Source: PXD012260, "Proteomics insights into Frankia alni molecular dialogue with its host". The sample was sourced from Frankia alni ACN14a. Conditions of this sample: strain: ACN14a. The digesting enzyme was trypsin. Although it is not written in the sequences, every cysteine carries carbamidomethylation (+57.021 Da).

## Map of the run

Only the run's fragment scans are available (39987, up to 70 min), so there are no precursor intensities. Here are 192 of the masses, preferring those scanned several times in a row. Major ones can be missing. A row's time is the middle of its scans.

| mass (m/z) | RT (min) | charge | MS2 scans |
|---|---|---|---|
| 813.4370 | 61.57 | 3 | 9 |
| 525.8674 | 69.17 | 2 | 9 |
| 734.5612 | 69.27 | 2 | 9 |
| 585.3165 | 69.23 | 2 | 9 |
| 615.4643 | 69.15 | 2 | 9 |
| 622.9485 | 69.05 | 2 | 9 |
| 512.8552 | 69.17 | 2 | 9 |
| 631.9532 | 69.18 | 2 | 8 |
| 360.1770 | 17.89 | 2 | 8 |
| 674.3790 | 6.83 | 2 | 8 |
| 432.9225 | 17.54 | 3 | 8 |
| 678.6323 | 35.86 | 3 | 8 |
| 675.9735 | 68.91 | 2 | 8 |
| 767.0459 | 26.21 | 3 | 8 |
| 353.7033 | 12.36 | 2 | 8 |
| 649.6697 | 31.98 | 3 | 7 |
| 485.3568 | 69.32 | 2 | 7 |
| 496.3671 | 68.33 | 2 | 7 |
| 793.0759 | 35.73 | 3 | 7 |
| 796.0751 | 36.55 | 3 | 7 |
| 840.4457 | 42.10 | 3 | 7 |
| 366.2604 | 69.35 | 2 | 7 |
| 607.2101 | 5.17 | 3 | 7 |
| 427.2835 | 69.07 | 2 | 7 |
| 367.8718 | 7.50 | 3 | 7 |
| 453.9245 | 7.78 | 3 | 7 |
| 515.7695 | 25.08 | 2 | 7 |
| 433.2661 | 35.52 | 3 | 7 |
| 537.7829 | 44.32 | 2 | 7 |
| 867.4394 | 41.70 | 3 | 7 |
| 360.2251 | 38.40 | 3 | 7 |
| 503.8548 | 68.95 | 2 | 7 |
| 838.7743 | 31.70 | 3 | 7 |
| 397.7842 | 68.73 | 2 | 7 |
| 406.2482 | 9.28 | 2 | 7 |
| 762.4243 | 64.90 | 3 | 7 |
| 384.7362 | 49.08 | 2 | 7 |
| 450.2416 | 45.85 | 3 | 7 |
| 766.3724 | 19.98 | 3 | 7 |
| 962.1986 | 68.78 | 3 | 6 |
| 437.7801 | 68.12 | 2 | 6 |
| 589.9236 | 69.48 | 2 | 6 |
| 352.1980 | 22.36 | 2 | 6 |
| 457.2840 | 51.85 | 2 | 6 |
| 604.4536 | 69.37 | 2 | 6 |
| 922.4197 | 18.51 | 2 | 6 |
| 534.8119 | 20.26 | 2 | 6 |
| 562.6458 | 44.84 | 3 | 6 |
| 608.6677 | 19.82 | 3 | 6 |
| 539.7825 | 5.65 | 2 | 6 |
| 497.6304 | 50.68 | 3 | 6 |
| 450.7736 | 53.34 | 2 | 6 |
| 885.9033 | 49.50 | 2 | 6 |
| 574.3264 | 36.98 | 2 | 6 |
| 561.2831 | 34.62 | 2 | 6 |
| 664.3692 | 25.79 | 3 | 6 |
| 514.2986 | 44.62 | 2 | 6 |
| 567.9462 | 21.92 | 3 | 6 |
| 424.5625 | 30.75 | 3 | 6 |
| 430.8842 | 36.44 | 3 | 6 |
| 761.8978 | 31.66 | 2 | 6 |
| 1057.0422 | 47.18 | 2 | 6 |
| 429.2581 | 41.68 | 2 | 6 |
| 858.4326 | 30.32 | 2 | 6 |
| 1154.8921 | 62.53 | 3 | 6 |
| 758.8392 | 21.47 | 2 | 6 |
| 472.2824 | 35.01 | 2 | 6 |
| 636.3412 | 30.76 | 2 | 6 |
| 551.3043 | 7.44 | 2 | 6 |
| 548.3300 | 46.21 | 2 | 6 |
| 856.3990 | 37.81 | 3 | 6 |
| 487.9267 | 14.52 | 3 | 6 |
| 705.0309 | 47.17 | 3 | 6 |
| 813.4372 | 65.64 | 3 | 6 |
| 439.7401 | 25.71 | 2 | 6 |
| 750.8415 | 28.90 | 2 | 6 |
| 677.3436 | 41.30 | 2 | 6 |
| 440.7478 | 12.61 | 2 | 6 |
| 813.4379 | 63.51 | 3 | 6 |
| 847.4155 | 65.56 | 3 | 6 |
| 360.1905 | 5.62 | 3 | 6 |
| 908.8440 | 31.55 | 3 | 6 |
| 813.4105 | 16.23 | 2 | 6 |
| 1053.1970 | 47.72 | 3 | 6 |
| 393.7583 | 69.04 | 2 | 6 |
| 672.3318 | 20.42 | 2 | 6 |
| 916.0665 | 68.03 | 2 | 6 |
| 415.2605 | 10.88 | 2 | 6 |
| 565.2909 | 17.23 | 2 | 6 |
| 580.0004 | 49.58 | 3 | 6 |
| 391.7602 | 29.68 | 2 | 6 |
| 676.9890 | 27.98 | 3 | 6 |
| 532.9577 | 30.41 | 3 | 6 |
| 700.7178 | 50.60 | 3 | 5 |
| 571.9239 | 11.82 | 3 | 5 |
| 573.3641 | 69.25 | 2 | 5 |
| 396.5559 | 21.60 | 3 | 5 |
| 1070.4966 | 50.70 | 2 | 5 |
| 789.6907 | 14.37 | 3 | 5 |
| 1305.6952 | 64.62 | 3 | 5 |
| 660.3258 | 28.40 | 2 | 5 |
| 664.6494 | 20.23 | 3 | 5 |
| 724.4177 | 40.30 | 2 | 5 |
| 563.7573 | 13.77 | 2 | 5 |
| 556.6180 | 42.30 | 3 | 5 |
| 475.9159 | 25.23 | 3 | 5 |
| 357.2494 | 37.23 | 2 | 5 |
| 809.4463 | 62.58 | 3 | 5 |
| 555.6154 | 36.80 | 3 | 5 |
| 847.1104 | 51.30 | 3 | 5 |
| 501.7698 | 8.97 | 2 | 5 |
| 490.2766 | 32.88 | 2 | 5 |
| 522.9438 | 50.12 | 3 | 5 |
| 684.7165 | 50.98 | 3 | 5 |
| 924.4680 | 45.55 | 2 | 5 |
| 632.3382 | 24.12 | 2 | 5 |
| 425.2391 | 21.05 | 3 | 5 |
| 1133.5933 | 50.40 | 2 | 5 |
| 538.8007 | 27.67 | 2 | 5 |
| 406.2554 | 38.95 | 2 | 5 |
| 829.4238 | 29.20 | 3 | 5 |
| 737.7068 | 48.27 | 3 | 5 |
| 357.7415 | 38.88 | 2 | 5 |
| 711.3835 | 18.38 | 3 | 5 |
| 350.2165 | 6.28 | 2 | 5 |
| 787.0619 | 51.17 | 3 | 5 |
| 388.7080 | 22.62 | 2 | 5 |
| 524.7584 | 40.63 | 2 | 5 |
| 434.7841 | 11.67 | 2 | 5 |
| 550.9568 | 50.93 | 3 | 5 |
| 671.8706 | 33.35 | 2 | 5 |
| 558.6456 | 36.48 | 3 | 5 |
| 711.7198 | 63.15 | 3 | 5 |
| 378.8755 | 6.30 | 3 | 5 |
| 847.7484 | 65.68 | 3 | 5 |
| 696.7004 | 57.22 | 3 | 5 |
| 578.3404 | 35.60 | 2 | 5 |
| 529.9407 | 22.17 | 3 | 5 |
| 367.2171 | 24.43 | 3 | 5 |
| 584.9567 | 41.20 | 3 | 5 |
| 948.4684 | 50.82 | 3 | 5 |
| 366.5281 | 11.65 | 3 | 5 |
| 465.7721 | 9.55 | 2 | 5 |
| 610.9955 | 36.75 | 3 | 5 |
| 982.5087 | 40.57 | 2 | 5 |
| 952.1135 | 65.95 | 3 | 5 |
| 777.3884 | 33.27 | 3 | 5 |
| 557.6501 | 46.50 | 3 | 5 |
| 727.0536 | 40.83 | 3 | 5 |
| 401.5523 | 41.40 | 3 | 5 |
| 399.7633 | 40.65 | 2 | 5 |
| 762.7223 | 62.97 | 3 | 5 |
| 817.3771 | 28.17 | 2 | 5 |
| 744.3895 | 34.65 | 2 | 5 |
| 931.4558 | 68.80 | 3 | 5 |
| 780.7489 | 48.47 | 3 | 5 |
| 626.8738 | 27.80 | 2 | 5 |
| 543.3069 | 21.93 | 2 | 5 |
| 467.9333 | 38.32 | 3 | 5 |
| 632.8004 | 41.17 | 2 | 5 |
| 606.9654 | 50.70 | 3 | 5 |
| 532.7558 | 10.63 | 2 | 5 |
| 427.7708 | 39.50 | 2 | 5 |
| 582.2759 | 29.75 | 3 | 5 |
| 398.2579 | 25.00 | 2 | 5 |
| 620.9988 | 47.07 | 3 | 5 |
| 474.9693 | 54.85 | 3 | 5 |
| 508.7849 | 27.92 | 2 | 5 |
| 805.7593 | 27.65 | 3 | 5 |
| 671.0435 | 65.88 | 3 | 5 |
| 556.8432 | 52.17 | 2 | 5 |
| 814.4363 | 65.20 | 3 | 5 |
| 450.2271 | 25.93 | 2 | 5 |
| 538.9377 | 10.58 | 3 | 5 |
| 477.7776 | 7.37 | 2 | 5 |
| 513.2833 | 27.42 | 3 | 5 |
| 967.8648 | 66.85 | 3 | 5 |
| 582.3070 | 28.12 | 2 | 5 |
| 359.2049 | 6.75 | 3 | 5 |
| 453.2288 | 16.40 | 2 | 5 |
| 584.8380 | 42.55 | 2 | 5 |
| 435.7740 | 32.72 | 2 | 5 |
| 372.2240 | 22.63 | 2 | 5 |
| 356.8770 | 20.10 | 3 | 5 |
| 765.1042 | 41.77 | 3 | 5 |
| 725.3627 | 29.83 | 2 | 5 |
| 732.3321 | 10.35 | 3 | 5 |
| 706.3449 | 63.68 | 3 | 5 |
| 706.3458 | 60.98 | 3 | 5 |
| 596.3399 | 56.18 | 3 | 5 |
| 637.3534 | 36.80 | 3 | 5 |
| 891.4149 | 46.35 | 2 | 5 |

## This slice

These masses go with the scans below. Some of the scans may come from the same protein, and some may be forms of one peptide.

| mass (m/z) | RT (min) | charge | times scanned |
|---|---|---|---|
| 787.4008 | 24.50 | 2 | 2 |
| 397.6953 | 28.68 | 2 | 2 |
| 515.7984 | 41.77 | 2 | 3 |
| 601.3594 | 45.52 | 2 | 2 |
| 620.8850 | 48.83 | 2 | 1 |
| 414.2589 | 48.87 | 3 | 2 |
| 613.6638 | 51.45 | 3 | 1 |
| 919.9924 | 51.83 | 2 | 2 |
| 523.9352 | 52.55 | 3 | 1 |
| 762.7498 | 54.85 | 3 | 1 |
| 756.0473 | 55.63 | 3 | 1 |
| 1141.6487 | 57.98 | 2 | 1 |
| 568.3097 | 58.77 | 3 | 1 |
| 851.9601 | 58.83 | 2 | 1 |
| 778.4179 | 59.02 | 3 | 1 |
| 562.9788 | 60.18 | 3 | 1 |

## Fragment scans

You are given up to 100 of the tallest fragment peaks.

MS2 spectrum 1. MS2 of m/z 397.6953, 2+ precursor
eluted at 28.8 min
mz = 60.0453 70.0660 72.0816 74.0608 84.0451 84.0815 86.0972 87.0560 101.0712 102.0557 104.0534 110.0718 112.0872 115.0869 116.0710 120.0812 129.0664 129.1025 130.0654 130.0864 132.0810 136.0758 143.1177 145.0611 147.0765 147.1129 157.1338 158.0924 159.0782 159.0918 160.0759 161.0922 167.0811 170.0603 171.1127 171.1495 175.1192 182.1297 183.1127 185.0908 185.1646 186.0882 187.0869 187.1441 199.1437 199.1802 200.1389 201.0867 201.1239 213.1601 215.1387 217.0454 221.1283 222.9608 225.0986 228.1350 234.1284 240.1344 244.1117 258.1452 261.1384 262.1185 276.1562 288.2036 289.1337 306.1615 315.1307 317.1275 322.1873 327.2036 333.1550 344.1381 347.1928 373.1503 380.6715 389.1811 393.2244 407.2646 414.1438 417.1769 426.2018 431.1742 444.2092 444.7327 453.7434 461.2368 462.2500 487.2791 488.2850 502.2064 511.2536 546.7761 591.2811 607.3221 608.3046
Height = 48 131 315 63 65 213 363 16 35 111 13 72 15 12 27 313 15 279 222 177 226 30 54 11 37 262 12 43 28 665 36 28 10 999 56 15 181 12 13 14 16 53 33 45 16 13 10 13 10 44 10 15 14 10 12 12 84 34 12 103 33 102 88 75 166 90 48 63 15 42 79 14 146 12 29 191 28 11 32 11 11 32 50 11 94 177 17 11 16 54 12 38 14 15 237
Annotated peaks: none
Ranking: not identified

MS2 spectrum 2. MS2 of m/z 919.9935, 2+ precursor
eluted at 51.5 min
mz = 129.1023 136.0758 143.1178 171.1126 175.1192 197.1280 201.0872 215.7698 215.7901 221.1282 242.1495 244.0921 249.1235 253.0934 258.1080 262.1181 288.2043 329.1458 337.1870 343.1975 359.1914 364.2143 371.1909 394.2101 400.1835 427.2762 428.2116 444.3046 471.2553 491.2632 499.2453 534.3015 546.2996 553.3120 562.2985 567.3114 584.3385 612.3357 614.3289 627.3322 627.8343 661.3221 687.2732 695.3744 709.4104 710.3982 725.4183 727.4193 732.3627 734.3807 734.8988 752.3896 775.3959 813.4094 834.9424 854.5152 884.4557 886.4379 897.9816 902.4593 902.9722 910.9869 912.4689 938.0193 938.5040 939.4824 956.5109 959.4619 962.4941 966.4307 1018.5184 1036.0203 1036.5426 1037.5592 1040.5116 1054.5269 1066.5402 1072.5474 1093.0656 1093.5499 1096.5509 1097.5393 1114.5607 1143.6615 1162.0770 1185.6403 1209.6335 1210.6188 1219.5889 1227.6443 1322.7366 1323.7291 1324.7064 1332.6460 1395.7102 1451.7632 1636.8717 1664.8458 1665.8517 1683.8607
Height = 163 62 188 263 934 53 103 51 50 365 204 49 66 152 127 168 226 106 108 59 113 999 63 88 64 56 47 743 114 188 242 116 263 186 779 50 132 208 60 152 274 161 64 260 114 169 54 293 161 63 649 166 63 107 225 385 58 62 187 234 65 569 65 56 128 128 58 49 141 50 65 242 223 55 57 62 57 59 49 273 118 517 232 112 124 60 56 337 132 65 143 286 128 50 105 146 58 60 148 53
Annotated peaks:
175.1192: y1
288.2043: y2
444.3046: y3
956.5109: y7
1114.5607: y9
1227.6443: y10
614.3289: y10^2
734.8988: y13^2
834.9424: y15^2
171.1126: b2
242.1495: b3
371.1909: b4
428.2116: b5
499.2453: b6
612.3357: b7
725.4183: b8
1664.8458: b16
427.2762: y3-17
939.4824: y7-17
1040.5116: y8-17
1096.5509: y9-18
1097.5393: y9-17
1209.6335: y10-18
1210.6188: y10-17
1322.7366: y11-18
1451.7632: y13-17
143.1178: a2
343.1975: a4
471.2553: a6
584.3385: a7
1636.8717: a16
910.9869: prec-18^2
201.0872: internal AE
258.1080: internal AEG
329.1458: internal AEGA
136.0758: immonium Y
Ranking: {"AVAEGALLGTYSFDRLR": 0.99}

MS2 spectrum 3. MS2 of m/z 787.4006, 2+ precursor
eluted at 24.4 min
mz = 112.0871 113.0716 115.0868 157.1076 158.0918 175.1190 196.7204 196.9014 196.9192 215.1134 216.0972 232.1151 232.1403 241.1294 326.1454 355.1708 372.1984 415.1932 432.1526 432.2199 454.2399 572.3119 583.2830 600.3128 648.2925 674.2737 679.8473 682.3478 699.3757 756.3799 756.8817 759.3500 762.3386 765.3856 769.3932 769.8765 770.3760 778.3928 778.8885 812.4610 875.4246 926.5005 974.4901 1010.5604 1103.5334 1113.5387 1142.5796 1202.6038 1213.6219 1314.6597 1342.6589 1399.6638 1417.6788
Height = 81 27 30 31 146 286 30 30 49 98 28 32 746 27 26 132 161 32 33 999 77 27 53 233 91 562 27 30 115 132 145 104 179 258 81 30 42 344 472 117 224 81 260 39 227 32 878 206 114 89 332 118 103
Annotated peaks:
175.1190: y1
232.1403: y2
432.2199: y4
648.2925: y6
762.3386: y7
875.4246: y8
974.4901: y9
1103.5334: y10
1202.6038: y11
679.8473: y12^2
216.0972: b3
372.1984: b4
600.3128: b6
699.3757: b7
812.4610: b8
926.5005: b9
1142.5796: b11
1213.6219: b12
1342.6589: b13
1399.6638: b14
157.1076: y1-18
158.0918: y1-17
215.1134: y2-17
415.1932: y4-17
355.1708: b4-17
454.2399: b5-17
583.2830: b6-17
682.3478: b7-17
572.3119: a6
1314.6597: a13
778.3928: prec-18^2
778.8885: prec-17^2
112.0871: immonium R-17
Ranking: {"GGTRVEVLNTDAEGR": 0.99}

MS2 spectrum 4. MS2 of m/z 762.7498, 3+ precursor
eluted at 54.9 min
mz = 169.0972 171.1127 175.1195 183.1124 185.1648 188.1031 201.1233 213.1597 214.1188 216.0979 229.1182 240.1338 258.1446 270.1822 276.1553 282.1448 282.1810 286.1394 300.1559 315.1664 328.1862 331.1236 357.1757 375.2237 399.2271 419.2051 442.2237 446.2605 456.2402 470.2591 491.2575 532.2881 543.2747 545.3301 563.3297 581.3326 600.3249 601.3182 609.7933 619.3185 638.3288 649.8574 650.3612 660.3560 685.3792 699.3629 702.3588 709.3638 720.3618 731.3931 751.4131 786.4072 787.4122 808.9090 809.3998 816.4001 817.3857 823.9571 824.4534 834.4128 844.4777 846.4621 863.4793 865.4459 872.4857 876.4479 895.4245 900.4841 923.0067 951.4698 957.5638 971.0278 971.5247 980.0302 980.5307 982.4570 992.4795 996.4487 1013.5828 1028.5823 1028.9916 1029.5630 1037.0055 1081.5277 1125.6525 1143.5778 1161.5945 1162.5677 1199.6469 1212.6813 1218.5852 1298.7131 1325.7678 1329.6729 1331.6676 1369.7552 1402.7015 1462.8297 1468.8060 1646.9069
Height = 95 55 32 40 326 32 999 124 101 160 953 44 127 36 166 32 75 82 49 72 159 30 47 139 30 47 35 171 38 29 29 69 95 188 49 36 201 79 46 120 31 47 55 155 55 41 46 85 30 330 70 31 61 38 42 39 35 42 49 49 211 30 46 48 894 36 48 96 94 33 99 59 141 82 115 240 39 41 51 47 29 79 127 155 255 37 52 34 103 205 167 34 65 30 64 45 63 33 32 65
Annotated peaks:
276.1553: y2
375.2237: y3
446.2605: y4
545.3301: y5
660.3560: y6
731.3931: y7
844.4777: y8
957.5638: y9
1125.6525: y11
563.3297: y11^2
1212.6813: y12
1325.7678: y13
1462.8297: y14
1646.9069: y16
823.9571: y16^2
872.4857: y17^2
923.0067: y18^2
980.0302: y19^2
1029.5630: y20^2
229.1182: b2
328.1862: b3
543.2747: b5
1161.5945: b11
1329.6729: b13
258.1446: y2-18
863.4793: y17-18^2
971.0278: y19-18^2
971.5247: y19-17^2
720.3618: b7-17
1143.5778: b11-18
201.1233: a2
169.0972: internal PA
171.1127: internal VA
188.1031: internal NT-28
214.1188: internal VN
216.0979: internal NT
282.1448: internal PPS
282.1810: internal PAL
286.1394: internal ADV
300.1559: internal LAD
315.1664: internal VNT
357.1757: internal ADVA
419.2051: internal PPSH
532.2881: internal PPSHL
581.3326: internal PALLAD
619.3185: internal PPSHLS
824.4534: y16^2+i
980.5307: y19^2+i
Ranking: {"DLVNTPPSHLSPALLADVAVEK": 0.99}
Probable second peptide in the scan: VLGNGDIDVALHVSADAFSASAR (3+, m/z 762.39): y1 175.1195, b2 213.1597, b3 270.1822, y5 491.2575, y6 638.3288, y7 709.3638, y9 895.4245, y10 982.4570, y11 1081.5277, y12 1218.5852, y13 1331.6676, y14 1402.7015

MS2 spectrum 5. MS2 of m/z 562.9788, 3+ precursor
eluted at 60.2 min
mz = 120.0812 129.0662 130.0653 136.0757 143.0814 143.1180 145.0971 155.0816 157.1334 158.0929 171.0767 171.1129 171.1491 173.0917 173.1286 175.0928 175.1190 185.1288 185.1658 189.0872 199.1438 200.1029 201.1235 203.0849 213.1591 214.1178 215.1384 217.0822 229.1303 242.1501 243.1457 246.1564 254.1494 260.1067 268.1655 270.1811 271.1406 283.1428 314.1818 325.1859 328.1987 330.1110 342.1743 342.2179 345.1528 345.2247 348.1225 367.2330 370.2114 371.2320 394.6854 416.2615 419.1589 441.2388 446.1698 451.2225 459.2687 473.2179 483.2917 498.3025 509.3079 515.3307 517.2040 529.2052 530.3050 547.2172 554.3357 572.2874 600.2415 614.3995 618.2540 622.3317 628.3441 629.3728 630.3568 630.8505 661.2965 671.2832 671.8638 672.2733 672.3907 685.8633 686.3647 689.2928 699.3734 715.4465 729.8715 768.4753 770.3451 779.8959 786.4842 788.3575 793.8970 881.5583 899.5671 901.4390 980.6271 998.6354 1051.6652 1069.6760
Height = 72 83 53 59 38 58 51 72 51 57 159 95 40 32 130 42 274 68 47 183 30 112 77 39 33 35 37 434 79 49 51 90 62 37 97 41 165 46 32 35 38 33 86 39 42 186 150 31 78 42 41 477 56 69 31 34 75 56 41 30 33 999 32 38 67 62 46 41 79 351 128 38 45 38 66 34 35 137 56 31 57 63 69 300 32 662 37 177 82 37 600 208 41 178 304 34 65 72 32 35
Annotated peaks:
175.1190: y1
246.1564: y2
345.2247: y3
416.2615: y4
515.3307: y5
614.3995: y6
715.4465: y7
786.4842: y8
899.5671: y9
998.6354: y10
1069.6760: y11
217.0822: b2
348.1225: b3
419.1589: b4
547.2172: b6
618.2540: b7
689.2928: b8
788.3575: b9
901.4390: b10
158.0929: y1-17
229.1303: y2-17
328.1987: y3-17
498.3025: y5-17
768.4753: y8-18
881.5583: y9-18
980.6271: y10-18
1051.6652: y11-18
330.1110: b3-18
529.2052: b6-18
600.2415: b7-18
671.2832: b8-18
770.3451: b9-18
189.0872: a2
661.2965: a8
129.0662: internal AG
143.0814: internal AA
143.1180: internal AV-28
145.0971: internal AT-28
155.0816: internal AT-18
157.1334: internal LA-28
171.1129: internal AV
171.1491: internal VV-28
173.0917: internal AT
173.1286: internal TV-28
185.1288: internal LA
185.1658: internal VL-28
199.1438: internal VV
200.1029: internal AGA
201.1235: internal TV
203.0849: internal MA
213.1591: internal VL
214.1178: internal AAA
242.1501: internal AAV
260.1067: internal MAG
270.1811: internal VVA
271.1406: internal AGAA
371.2320: internal ATVV
Ranking: {"TDMAGAAAVLATVVAVAR": 0.99}

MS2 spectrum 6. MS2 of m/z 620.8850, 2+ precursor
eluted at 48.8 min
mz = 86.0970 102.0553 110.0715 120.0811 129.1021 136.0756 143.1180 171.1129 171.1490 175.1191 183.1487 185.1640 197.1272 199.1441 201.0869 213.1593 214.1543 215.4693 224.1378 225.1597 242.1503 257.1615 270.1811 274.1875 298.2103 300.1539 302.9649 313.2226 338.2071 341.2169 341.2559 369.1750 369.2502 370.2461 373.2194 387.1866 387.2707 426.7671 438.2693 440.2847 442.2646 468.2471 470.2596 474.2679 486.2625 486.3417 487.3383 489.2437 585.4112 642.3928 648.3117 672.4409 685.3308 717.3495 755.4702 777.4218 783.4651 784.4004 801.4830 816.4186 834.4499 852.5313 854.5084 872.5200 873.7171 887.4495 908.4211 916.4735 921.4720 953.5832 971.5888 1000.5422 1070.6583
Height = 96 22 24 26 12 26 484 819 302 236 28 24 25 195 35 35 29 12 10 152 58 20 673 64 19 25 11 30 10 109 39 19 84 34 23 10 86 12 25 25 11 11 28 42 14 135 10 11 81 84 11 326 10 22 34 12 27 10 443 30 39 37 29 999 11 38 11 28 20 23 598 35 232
Annotated peaks:
175.1191: y1
274.1875: y2
387.2707: y3
486.3417: y4
585.4112: y5
672.4409: y6
801.4830: y7
872.5200: y8
971.5888: y9
1070.6583: y10
171.1129: b2
270.1811: b3
369.2502: b4
440.2847: b5
257.1615: y2-17
370.2461: y3-17
783.4651: y7-18
953.5832: y9-18
143.1180: a2
341.2559: a4
171.1490: internal VV-28
185.1640: internal VL-28
199.1441: internal VV
201.0869: internal AE
213.1593: internal VL
298.2103: internal VVV
300.1539: internal VAE
387.1866: internal VAES
86.0970: immonium L/I
102.0553: immonium E
Ranking: {"AVVVAESVVLVR": 0.99}
Probable second peptide in the scan: GIHYVDVGTSGGVFGLER (3+, m/z 621.65): y4 474.2679, b6 685.3308, y7 777.4218, b7 784.4004, y8 834.4499

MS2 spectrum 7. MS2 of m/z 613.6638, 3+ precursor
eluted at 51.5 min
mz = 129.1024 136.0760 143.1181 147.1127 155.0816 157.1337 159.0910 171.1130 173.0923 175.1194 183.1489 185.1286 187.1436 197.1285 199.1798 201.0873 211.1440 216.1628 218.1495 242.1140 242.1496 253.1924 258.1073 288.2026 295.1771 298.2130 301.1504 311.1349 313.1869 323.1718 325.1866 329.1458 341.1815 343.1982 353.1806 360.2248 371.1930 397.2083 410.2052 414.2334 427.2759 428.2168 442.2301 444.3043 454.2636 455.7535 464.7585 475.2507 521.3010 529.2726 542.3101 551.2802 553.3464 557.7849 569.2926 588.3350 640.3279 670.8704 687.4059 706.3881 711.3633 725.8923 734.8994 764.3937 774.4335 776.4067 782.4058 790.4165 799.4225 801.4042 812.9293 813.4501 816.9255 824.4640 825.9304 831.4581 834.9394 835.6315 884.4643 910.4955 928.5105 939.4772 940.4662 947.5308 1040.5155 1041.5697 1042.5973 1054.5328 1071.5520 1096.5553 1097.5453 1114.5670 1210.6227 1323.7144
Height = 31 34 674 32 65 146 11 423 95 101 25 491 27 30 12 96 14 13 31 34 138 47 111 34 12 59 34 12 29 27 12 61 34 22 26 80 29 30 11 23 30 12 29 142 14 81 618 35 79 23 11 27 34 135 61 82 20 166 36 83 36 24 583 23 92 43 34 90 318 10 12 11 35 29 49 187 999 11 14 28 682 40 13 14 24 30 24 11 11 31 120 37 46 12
The same neutral mass as scan 2, at another charge and at about the same time. Recurring here: scan 2's b4, b5, y1, y2, y3, y9, y13^2 and y15^2.
Annotated peaks:
175.1194: y1
288.2026: y2
444.3043: y3
529.2726: y8^2
1114.5670: y9
557.7849: y9^2
670.8704: y11^2
734.8994: y13^2
799.4225: y14^2
834.9394: y15^2
884.4643: y16^2
171.1130: b2
242.1496: b3
371.1930: b4
428.2168: b5
427.2759: y3-17
542.3101: y4-17
939.4772: y7-17
1040.5155: y8-17
1096.5553: y9-18
1097.5453: y9-17
1210.6227: y10-17
1323.7144: y11-17
725.8923: y13-18^2
790.4165: y14-18^2
825.9304: y15-18^2
353.1806: b4-18
410.2052: b5-18
143.1181: a2
343.1982: a4
157.1337: internal AL-28
173.0923: internal AE-28
185.1286: internal AL
201.0873: internal AE
258.1073: internal AEG
298.2130: internal ALL
329.1458: internal AEGA
136.0760: immonium Y
Ranking: {"AVAEGALLGTYSFDRLR": 0.99}

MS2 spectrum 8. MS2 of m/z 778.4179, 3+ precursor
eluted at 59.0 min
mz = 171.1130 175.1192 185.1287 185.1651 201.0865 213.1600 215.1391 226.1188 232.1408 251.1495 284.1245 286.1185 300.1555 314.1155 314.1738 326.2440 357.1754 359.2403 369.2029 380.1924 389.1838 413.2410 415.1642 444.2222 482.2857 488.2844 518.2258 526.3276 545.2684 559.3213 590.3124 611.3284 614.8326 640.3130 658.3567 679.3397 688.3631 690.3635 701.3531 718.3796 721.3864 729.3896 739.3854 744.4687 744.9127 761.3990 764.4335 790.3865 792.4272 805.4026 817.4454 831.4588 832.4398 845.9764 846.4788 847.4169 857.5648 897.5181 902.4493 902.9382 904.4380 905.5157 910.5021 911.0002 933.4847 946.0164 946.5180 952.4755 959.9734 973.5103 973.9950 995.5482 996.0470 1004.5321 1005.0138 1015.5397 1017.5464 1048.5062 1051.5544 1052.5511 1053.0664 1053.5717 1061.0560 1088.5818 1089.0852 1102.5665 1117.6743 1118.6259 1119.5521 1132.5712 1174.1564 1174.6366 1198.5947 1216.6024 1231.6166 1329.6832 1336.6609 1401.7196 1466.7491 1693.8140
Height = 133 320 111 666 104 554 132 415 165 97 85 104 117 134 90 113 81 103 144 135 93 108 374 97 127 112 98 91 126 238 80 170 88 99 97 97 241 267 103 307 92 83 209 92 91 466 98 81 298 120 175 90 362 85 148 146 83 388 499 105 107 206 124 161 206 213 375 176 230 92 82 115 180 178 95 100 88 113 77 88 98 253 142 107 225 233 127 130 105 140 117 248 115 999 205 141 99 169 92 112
Annotated peaks:
175.1192: y1
359.2403: y3
488.2844: y4
559.3213: y5
690.3635: y6
761.3990: y7
832.4398: y8
933.4847: y9
1048.5062: y10
1119.5521: y11
1216.6024: y12
1329.6832: y13
1466.7491: y14
1061.0560: y20^2
213.1600: b2
326.2440: b3
526.3276: b5
1117.6743: b10
1198.5947: y12-18
1052.5511: y20-17^2
185.1651: a2
284.1245: internal PAD
300.1555: internal AEV
314.1738: internal IAE
380.1924: internal LEH
413.2410: internal IAEV
Ranking: {"VIIAEVLEHLPADTAAMAEIAR": 0.90}

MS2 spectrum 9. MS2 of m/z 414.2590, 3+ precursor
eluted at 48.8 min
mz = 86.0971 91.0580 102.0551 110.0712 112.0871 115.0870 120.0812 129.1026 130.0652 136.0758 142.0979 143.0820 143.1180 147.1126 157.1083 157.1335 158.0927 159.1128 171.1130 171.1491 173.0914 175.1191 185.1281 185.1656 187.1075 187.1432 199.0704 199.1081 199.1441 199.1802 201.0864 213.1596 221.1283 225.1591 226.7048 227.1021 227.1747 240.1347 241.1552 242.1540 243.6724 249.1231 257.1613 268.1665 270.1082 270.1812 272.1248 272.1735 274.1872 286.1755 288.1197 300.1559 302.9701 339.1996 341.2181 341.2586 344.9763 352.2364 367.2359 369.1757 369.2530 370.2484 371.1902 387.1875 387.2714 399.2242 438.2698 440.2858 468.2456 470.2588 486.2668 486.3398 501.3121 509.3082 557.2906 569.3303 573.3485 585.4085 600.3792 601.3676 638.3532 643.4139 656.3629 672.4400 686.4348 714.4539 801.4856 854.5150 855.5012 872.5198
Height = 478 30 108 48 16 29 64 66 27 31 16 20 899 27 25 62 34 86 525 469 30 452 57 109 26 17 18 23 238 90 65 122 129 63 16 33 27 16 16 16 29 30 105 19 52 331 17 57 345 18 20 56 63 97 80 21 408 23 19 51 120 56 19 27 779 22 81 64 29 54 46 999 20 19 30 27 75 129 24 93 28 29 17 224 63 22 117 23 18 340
Same neutral mass as scan 6, at another charge and at about the same time. The peaks in common include that scan's y1, y2, y3, y4, y5, y6, y7 and y8.
Annotated peaks:
175.1191: y1
274.1872: y2
387.2714: y3
486.3398: y4
243.6724: y4^2
585.4085: y5
672.4400: y6
801.4856: y7
872.5198: y8
171.1130: b2
270.1812: b3
369.2530: b4
440.2858: b5
569.3303: b6
656.3629: b7
157.1083: y1-18
158.0927: y1-17
257.1613: y2-17
370.2484: y3-17
855.5012: y8-17
638.3532: b7-18
143.1180: a2
159.1128: internal SV-28
171.1491: internal VV-28
173.0914: internal AE-28
185.1656: internal VL-28
187.1075: internal SV
199.1441: internal VV
201.0864: internal AE
213.1596: internal VL
268.1665: internal SVV-18
270.1082: internal AES-18
286.1755: internal SVV
288.1197: internal AES
300.1559: internal VAE
387.1875: internal VAES
399.2242: internal VVAE
86.0971: immonium L/I
102.0551: immonium E
112.0871: immonium R-17
Ranking: {"AVVVAESVVLVR": 0.99}

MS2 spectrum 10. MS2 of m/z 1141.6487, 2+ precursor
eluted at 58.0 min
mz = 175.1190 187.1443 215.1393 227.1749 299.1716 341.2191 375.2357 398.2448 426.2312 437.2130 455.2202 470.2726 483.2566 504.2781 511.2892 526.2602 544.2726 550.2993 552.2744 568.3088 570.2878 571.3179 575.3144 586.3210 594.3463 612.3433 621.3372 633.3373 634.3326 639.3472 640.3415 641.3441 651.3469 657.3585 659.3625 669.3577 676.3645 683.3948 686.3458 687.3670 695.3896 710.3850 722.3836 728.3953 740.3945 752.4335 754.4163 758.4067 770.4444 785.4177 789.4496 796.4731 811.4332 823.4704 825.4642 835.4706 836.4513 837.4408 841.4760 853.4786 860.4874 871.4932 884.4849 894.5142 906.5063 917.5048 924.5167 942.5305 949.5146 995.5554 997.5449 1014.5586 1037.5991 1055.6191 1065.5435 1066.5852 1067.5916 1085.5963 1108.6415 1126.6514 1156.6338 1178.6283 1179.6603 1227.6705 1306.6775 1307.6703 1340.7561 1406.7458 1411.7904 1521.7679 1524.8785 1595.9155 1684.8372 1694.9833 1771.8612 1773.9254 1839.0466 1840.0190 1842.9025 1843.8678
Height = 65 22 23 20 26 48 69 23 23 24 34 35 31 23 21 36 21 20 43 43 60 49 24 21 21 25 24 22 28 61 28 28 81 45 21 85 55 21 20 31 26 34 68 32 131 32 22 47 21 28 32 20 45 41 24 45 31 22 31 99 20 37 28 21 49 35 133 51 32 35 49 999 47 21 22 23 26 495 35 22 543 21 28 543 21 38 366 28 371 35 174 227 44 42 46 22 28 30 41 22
Annotated peaks:
175.1190: y1
375.2357: y3
504.2781: y4
575.3144: y5
676.3645: y6
789.4496: y7
860.4874: y8
917.5048: y9
1014.5586: y10
1085.5963: y11
1156.6338: y12
1227.6705: y13
1340.7561: y14
1411.7904: y15
1524.8785: y16
1595.9155: y17
1694.9833: y18
1839.0466: y20
215.1393: b2
687.3670: b8
758.4067: b9
871.4932: b10
942.5305: b11
1055.6191: b12
1126.6514: b13
1067.5916: y11-18
426.2312: b5-18
483.2566: b6-18
570.2878: b7-18
669.3577: b8-18
740.3945: b9-18
853.4786: b10-18
924.5167: b11-18
1037.5991: b12-18
1108.6415: b13-18
187.1443: a2
511.2892: internal PGAITA
Ranking: {"TLAGTGSVALALAAAPGAITAESLR": 0.90}

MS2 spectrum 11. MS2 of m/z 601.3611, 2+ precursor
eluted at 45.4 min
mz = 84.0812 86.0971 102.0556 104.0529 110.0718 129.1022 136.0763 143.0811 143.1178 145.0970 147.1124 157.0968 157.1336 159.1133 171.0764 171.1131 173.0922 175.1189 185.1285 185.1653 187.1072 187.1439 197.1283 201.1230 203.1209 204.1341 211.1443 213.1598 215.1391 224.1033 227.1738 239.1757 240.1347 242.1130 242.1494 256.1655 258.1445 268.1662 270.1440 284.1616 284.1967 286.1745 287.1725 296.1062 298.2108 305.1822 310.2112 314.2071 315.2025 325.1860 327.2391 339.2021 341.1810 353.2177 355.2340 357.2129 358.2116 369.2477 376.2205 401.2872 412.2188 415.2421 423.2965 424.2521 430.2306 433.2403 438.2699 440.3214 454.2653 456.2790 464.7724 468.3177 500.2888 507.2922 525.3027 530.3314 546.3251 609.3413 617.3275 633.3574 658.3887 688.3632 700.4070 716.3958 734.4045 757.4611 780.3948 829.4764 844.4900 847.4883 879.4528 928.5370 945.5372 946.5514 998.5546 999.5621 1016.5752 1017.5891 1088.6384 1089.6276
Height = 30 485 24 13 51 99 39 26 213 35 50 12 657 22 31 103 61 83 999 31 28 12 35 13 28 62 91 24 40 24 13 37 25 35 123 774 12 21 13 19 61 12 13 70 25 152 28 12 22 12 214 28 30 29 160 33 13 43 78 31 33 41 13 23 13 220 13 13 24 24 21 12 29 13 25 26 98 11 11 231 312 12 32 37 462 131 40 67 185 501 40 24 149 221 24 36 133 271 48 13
Annotated peaks:
147.1124: y1
204.1341: y2
305.1822: y3
376.2205: y4
433.2403: y5
546.3251: y6
633.3574: y7
734.4045: y8
847.4883: y9
424.2521: y9^2
946.5514: y10
1017.5891: y11
1088.6384: y12
185.1285: b2
256.1655: b3
355.2340: b4
468.3177: b5
129.1022: y1-18
187.1072: y2-17
287.1725: y3-18
358.2116: y4-18
716.3958: y8-18
829.4764: y9-18
415.2421: y9-18^2
464.7724: y10-18^2
157.1336: a2
327.2391: a4
440.3214: a5
143.0811: internal AA
143.1178: internal AV-28
145.0970: internal AT-28
171.1131: internal AV
173.0922: internal AT
185.1653: internal VL-28
187.1439: internal LT-28
197.1283: internal LT-18
201.1230: internal SL
213.1598: internal VL
215.1391: internal LT
240.1347: internal SLG-18
242.1494: internal AAV
258.1445: internal SLG
284.1967: internal AVL
314.2071: internal VLT
84.0812: immonium K-17
86.0971: immonium L/I
Ranking: {"LAAVLTSLGATGK": 0.99}

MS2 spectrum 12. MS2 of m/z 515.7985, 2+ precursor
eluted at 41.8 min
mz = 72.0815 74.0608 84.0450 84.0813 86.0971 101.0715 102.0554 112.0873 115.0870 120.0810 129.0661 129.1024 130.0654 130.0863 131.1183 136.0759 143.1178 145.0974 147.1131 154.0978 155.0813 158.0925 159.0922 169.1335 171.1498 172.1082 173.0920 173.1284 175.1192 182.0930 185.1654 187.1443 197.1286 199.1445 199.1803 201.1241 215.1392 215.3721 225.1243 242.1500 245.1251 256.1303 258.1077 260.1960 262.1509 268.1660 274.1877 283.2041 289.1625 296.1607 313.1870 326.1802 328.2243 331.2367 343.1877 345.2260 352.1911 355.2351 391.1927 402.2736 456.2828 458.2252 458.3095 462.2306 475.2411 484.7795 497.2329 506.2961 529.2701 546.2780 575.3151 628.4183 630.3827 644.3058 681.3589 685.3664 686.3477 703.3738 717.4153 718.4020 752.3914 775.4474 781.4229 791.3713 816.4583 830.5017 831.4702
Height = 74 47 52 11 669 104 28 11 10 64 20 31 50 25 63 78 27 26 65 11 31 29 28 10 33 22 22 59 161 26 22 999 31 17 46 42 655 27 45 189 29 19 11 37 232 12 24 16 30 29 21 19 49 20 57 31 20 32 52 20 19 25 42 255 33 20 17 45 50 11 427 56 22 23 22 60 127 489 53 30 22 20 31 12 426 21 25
Annotated peaks:
175.1192: y1
262.1509: y2
391.1927: y3
462.2306: y4
575.3151: y5
703.3738: y6
352.1911: y6^2
816.4583: y7
215.1392: b2
328.2243: b3
456.2828: b4
158.0925: y1-17
245.1251: y2-17
685.3664: y6-18
686.3477: y6-17
343.1877: y6-18^2
197.1286: b2-18
74.0608: a1
187.1443: a2
242.1500: internal IQ
313.1870: internal QLA
355.2351: internal LIQ
84.0450: immonium E-18
86.0971: immonium L/I
101.0715: immonium Q
102.0554: immonium E
112.0873: immonium R-17
Ranking: {"TLIQLAESR": 0.99}

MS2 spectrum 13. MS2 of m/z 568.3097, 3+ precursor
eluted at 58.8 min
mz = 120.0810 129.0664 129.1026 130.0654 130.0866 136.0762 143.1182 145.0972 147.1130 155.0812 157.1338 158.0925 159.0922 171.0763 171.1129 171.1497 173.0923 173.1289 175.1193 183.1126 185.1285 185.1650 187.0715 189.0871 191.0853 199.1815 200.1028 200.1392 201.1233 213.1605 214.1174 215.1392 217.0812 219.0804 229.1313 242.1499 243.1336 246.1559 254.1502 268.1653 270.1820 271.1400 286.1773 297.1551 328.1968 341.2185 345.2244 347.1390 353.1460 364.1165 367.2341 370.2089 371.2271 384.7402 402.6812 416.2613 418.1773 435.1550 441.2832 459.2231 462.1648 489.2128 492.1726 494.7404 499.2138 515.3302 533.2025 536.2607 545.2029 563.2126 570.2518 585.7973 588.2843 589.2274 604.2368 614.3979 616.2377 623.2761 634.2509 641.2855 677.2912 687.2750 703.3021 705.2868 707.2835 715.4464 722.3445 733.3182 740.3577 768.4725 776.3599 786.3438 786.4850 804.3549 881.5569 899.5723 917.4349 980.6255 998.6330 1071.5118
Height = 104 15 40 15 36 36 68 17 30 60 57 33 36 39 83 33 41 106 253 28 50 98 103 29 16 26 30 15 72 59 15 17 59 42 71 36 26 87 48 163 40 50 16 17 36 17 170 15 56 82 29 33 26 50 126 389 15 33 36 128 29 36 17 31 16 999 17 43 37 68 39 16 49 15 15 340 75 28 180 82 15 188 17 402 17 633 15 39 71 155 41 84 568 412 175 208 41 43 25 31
Relative to scan 5, the neutral mass is about 15.99 Da heavier. Shared peaks include that scan's y3, y4, y5, y6, y7, y8, y9 and y10. Moved by the same mass: that scan's b3 to 364.1165, b4 to 435.1550, b6 to 563.2126, b7 to 634.2509, b8 to 705.2868.
Annotated peaks:
175.1193: y1
246.1559: y2
345.2244: y3
416.2613: y4
515.3302: y5
614.3979: y6
715.4464: y7
786.4850: y8
899.5723: y9
998.6330: y10
217.0812: b2
364.1165: b3
435.1550: b4
492.1726: b5
563.2126: b6
634.2509: b7
705.2868: b8
804.3549: b9
917.4349: b10
158.0925: y1-17
229.1313: y2-17
328.1968: y3-17
768.4725: y8-18
384.7402: y8-18^2
881.5569: y9-18
441.2832: y9-18^2
980.6255: y10-18
499.2138: b6-64
545.2029: b6-18
570.2518: b7-64
616.2377: b7-18
641.2855: b8-64
687.2750: b8-18
740.3577: b9-64
786.3438: b9-18
1071.5118: b12-18
189.0871: a2
677.2912: a8
776.3599: a9
129.0664: internal AG
143.1182: internal AV-28
145.0972: internal AT-28
155.0812: internal AT-18
157.1338: internal LA-28
171.1129: internal AV
173.0923: internal AT
173.1289: internal TV-28
183.1126: internal TV-18
185.1285: internal LA
185.1650: internal VL-28
191.0853: internal M[Oxidation]A-28
200.1028: internal AGA
201.1233: internal TV
213.1605: internal VL
214.1174: internal AAA
219.0804: internal M[Oxidation]A
242.1499: internal AAV
268.1653: internal LAT-18
270.1820: internal VVA
271.1400: internal AGAA
286.1773: internal LAT
341.2185: internal VAVA
347.1390: internal M[Oxidation]AGA
371.2271: internal ATVV
Ranking: {"TDM[Oxidation]AGAAAVLATVVAVAR": 0.99}

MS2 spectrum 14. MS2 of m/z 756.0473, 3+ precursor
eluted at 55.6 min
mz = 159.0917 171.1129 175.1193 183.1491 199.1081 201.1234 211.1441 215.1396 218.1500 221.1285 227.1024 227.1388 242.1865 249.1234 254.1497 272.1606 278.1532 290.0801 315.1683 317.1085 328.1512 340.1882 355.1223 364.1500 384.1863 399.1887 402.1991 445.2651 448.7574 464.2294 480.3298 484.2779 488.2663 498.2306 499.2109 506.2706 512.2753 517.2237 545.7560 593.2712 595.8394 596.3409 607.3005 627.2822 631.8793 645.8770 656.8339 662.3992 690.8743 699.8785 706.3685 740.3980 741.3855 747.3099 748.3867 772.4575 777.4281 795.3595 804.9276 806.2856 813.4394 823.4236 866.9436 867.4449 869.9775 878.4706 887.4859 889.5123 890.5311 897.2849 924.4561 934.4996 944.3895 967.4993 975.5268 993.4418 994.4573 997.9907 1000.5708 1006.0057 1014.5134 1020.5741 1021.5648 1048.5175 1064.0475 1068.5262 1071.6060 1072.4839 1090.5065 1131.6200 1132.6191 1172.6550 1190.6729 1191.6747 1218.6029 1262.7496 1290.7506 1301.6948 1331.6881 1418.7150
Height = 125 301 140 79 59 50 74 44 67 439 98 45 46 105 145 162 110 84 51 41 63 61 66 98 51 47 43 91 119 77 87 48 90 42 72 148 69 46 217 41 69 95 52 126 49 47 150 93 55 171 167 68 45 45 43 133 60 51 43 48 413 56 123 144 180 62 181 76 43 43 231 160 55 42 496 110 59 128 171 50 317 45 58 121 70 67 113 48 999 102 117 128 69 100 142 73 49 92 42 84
Annotated peaks:
278.1532: y2
464.2294: y3
593.2712: y4
795.3595: y6
993.4418: y8
1090.5065: y9
545.7560: y9^2
1218.6029: y10
1331.6881: y11
1418.7150: y12
823.4236: y15^2
866.9436: y16^2
924.4561: y17^2
997.9907: y18^2
171.1129: b2
272.1606: b3
1072.4839: y9-18
254.1497: b3-18
315.1683: internal SGGL
317.1085: internal DSGG
364.1500: internal TFD
627.2822: internal PPTAME
159.0917: immonium W
867.4449: y16^2+i
Ranking: {"GITFDSGGLSLKPPTAMEWMK": 0.99}
Probable second peptide in the scan: LPETALDGAAELLAK (2+, m/z 756.42): b2 211.1441, y2 218.1500, b3 340.1882, b5 512.2753, y8 772.4575, y9 887.4859, y10 1000.5708, b11 1068.5262, y11 1071.6060, y12 1172.6550, y13 1301.6948

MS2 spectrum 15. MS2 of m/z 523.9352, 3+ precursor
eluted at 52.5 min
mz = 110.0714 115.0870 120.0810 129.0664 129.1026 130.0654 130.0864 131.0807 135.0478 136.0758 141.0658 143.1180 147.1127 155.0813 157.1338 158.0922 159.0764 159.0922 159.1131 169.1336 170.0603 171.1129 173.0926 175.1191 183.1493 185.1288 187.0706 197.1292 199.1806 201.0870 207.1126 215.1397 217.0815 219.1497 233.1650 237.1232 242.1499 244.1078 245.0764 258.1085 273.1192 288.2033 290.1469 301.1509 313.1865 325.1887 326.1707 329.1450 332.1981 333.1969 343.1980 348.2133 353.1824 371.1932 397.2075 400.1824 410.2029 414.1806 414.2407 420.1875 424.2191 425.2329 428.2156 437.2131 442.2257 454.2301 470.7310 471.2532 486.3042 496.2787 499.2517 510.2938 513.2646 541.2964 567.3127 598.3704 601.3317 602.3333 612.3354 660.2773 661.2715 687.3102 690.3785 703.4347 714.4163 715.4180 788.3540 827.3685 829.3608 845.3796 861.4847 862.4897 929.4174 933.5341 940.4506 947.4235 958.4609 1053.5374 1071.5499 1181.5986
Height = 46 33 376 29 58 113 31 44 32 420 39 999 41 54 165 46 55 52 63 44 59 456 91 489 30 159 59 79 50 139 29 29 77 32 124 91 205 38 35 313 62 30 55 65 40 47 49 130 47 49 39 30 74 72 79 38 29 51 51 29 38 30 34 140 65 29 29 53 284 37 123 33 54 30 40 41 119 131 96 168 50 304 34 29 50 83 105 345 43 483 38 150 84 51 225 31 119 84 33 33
Compared with scan 7, this peptide measures about 269.19 Da lighter. Recurring here: scan 7's b2, b3, b4, b5 and y1. Moved by the same mass: scan 7's y9 to 845.3796 (y7 here).
Annotated peaks:
175.1191: y1
290.1469: y2
437.2131: y3
687.3102: y5
788.3540: y6
845.3796: y7
958.4609: y8
1071.5499: y9
171.1129: b2
242.1499: b3
371.1932: b4
428.2156: b5
499.2517: b6
612.3354: b7
158.0922: y1-17
273.1192: y2-17
420.1875: y3-17
827.3685: y7-18
940.4506: y8-18
470.7310: y8-18^2
1053.5374: y9-18
1181.5986: y11-18
353.1824: b4-18
410.2029: b5-18
143.1180: a2
343.1980: a4
471.2532: a6
129.0664: internal GA
131.0807: internal GT-28
141.0658: internal GT-18
157.1338: internal AL-28
159.0764: internal GT
173.0926: internal AE-28
185.1288: internal AL
187.0706: internal EG
201.0870: internal AE
258.1085: internal AEG
329.1450: internal AEGA
120.0810: immonium F
136.0758: immonium Y
Ranking: {"AVAEGALLGTYSFDR": 0.99}

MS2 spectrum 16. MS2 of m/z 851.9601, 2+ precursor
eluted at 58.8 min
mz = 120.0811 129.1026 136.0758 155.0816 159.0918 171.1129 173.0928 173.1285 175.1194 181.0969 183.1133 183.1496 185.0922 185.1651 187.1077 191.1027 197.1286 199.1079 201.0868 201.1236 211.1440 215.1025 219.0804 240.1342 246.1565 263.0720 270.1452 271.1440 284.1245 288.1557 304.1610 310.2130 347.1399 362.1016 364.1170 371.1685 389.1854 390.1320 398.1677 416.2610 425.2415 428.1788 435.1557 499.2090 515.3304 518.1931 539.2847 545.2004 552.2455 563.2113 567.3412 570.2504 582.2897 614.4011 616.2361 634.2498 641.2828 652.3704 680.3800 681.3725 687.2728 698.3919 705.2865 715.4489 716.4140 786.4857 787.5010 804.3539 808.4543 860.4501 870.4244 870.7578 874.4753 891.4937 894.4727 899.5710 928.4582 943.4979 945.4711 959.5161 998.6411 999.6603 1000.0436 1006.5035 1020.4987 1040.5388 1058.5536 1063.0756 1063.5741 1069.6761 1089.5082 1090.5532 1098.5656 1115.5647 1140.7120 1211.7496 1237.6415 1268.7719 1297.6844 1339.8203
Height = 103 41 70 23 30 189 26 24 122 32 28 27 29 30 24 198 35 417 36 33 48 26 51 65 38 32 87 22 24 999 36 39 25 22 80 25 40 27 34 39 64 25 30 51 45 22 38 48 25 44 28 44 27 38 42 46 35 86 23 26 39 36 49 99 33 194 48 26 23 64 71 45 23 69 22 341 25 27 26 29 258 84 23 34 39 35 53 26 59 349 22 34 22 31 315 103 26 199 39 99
The same neutral mass as scan 13, at another charge and at about the same time. Recurring here: scan 13's y2, y4, y5, y6, y7, y8, y9 and y10.
Annotated peaks:
175.1194: y1
246.1565: y2
416.2610: y4
515.3304: y5
614.4011: y6
715.4489: y7
786.4857: y8
899.5710: y9
998.6411: y10
1069.6761: y11
1140.7120: y12
1211.7496: y13
1268.7719: y14
1339.8203: y15
364.1170: b3
435.1557: b4
563.2113: b6
634.2498: b7
705.2865: b8
804.3539: b9
428.1788: b5-64
545.2004: b6-18
570.2504: b7-64
616.2361: b7-18
687.2728: b8-18
347.1399: internal M[Oxidation]AGA
Ranking: {"TDM[Oxidation]AGAAAVLATVVAVAR": 0.99}

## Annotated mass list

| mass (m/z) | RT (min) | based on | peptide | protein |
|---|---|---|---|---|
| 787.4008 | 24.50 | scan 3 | GGTRVEVLNTDAEGR | pepA |
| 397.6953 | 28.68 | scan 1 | unassigned | - |
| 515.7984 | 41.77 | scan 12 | TLIQLAESR | pepA |
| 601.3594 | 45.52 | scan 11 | LAAVLTSLGATGK | pepA |
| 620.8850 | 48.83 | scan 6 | AVVVAESVVLVR | pepA |
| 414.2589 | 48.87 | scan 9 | AVVVAESVVLVR | pepA |
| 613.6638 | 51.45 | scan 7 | AVAEGALLGTYSFDRLR | pepA |
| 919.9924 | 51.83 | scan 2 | AVAEGALLGTYSFDRLR | pepA |
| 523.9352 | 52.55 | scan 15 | AVAEGALLGTYSFDR | pepA |
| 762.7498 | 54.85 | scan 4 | DLVNTPPSHLSPALLADVAVEK | pepA |
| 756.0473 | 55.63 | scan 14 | GITFDSGGLSLKPPTAMEWMK | pepA |
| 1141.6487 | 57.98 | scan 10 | TLAGTGSVALALAAAPGAITAESLR | pepA |
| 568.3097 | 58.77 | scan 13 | TDM[Oxidation]AGAAAVLATVVAVAR | pepA |
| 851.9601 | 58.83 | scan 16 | TDM[Oxidation]AGAAAVLATVVAVAR | pepA |
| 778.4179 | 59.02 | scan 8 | VIIAEVLEHLPADTAAMAEIAR | 3-demethylubiquinone-9 3-O-methyltransferase (Q0RUN2) |
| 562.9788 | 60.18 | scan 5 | TDMAGAAAVLATVVAVAR | pepA |

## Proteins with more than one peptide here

- Scans 2, 3, 4, 5, 6, 7, 9, 10, 11, 12, 13, 14, 15 and 16: 10 peptides of Probable cytosol aminopeptidase (pepA, Q0RFF5). These scans cover residues 28-40, 95-136, 169-202, 259-297, 330-344 and 484-492 of its 505 residues.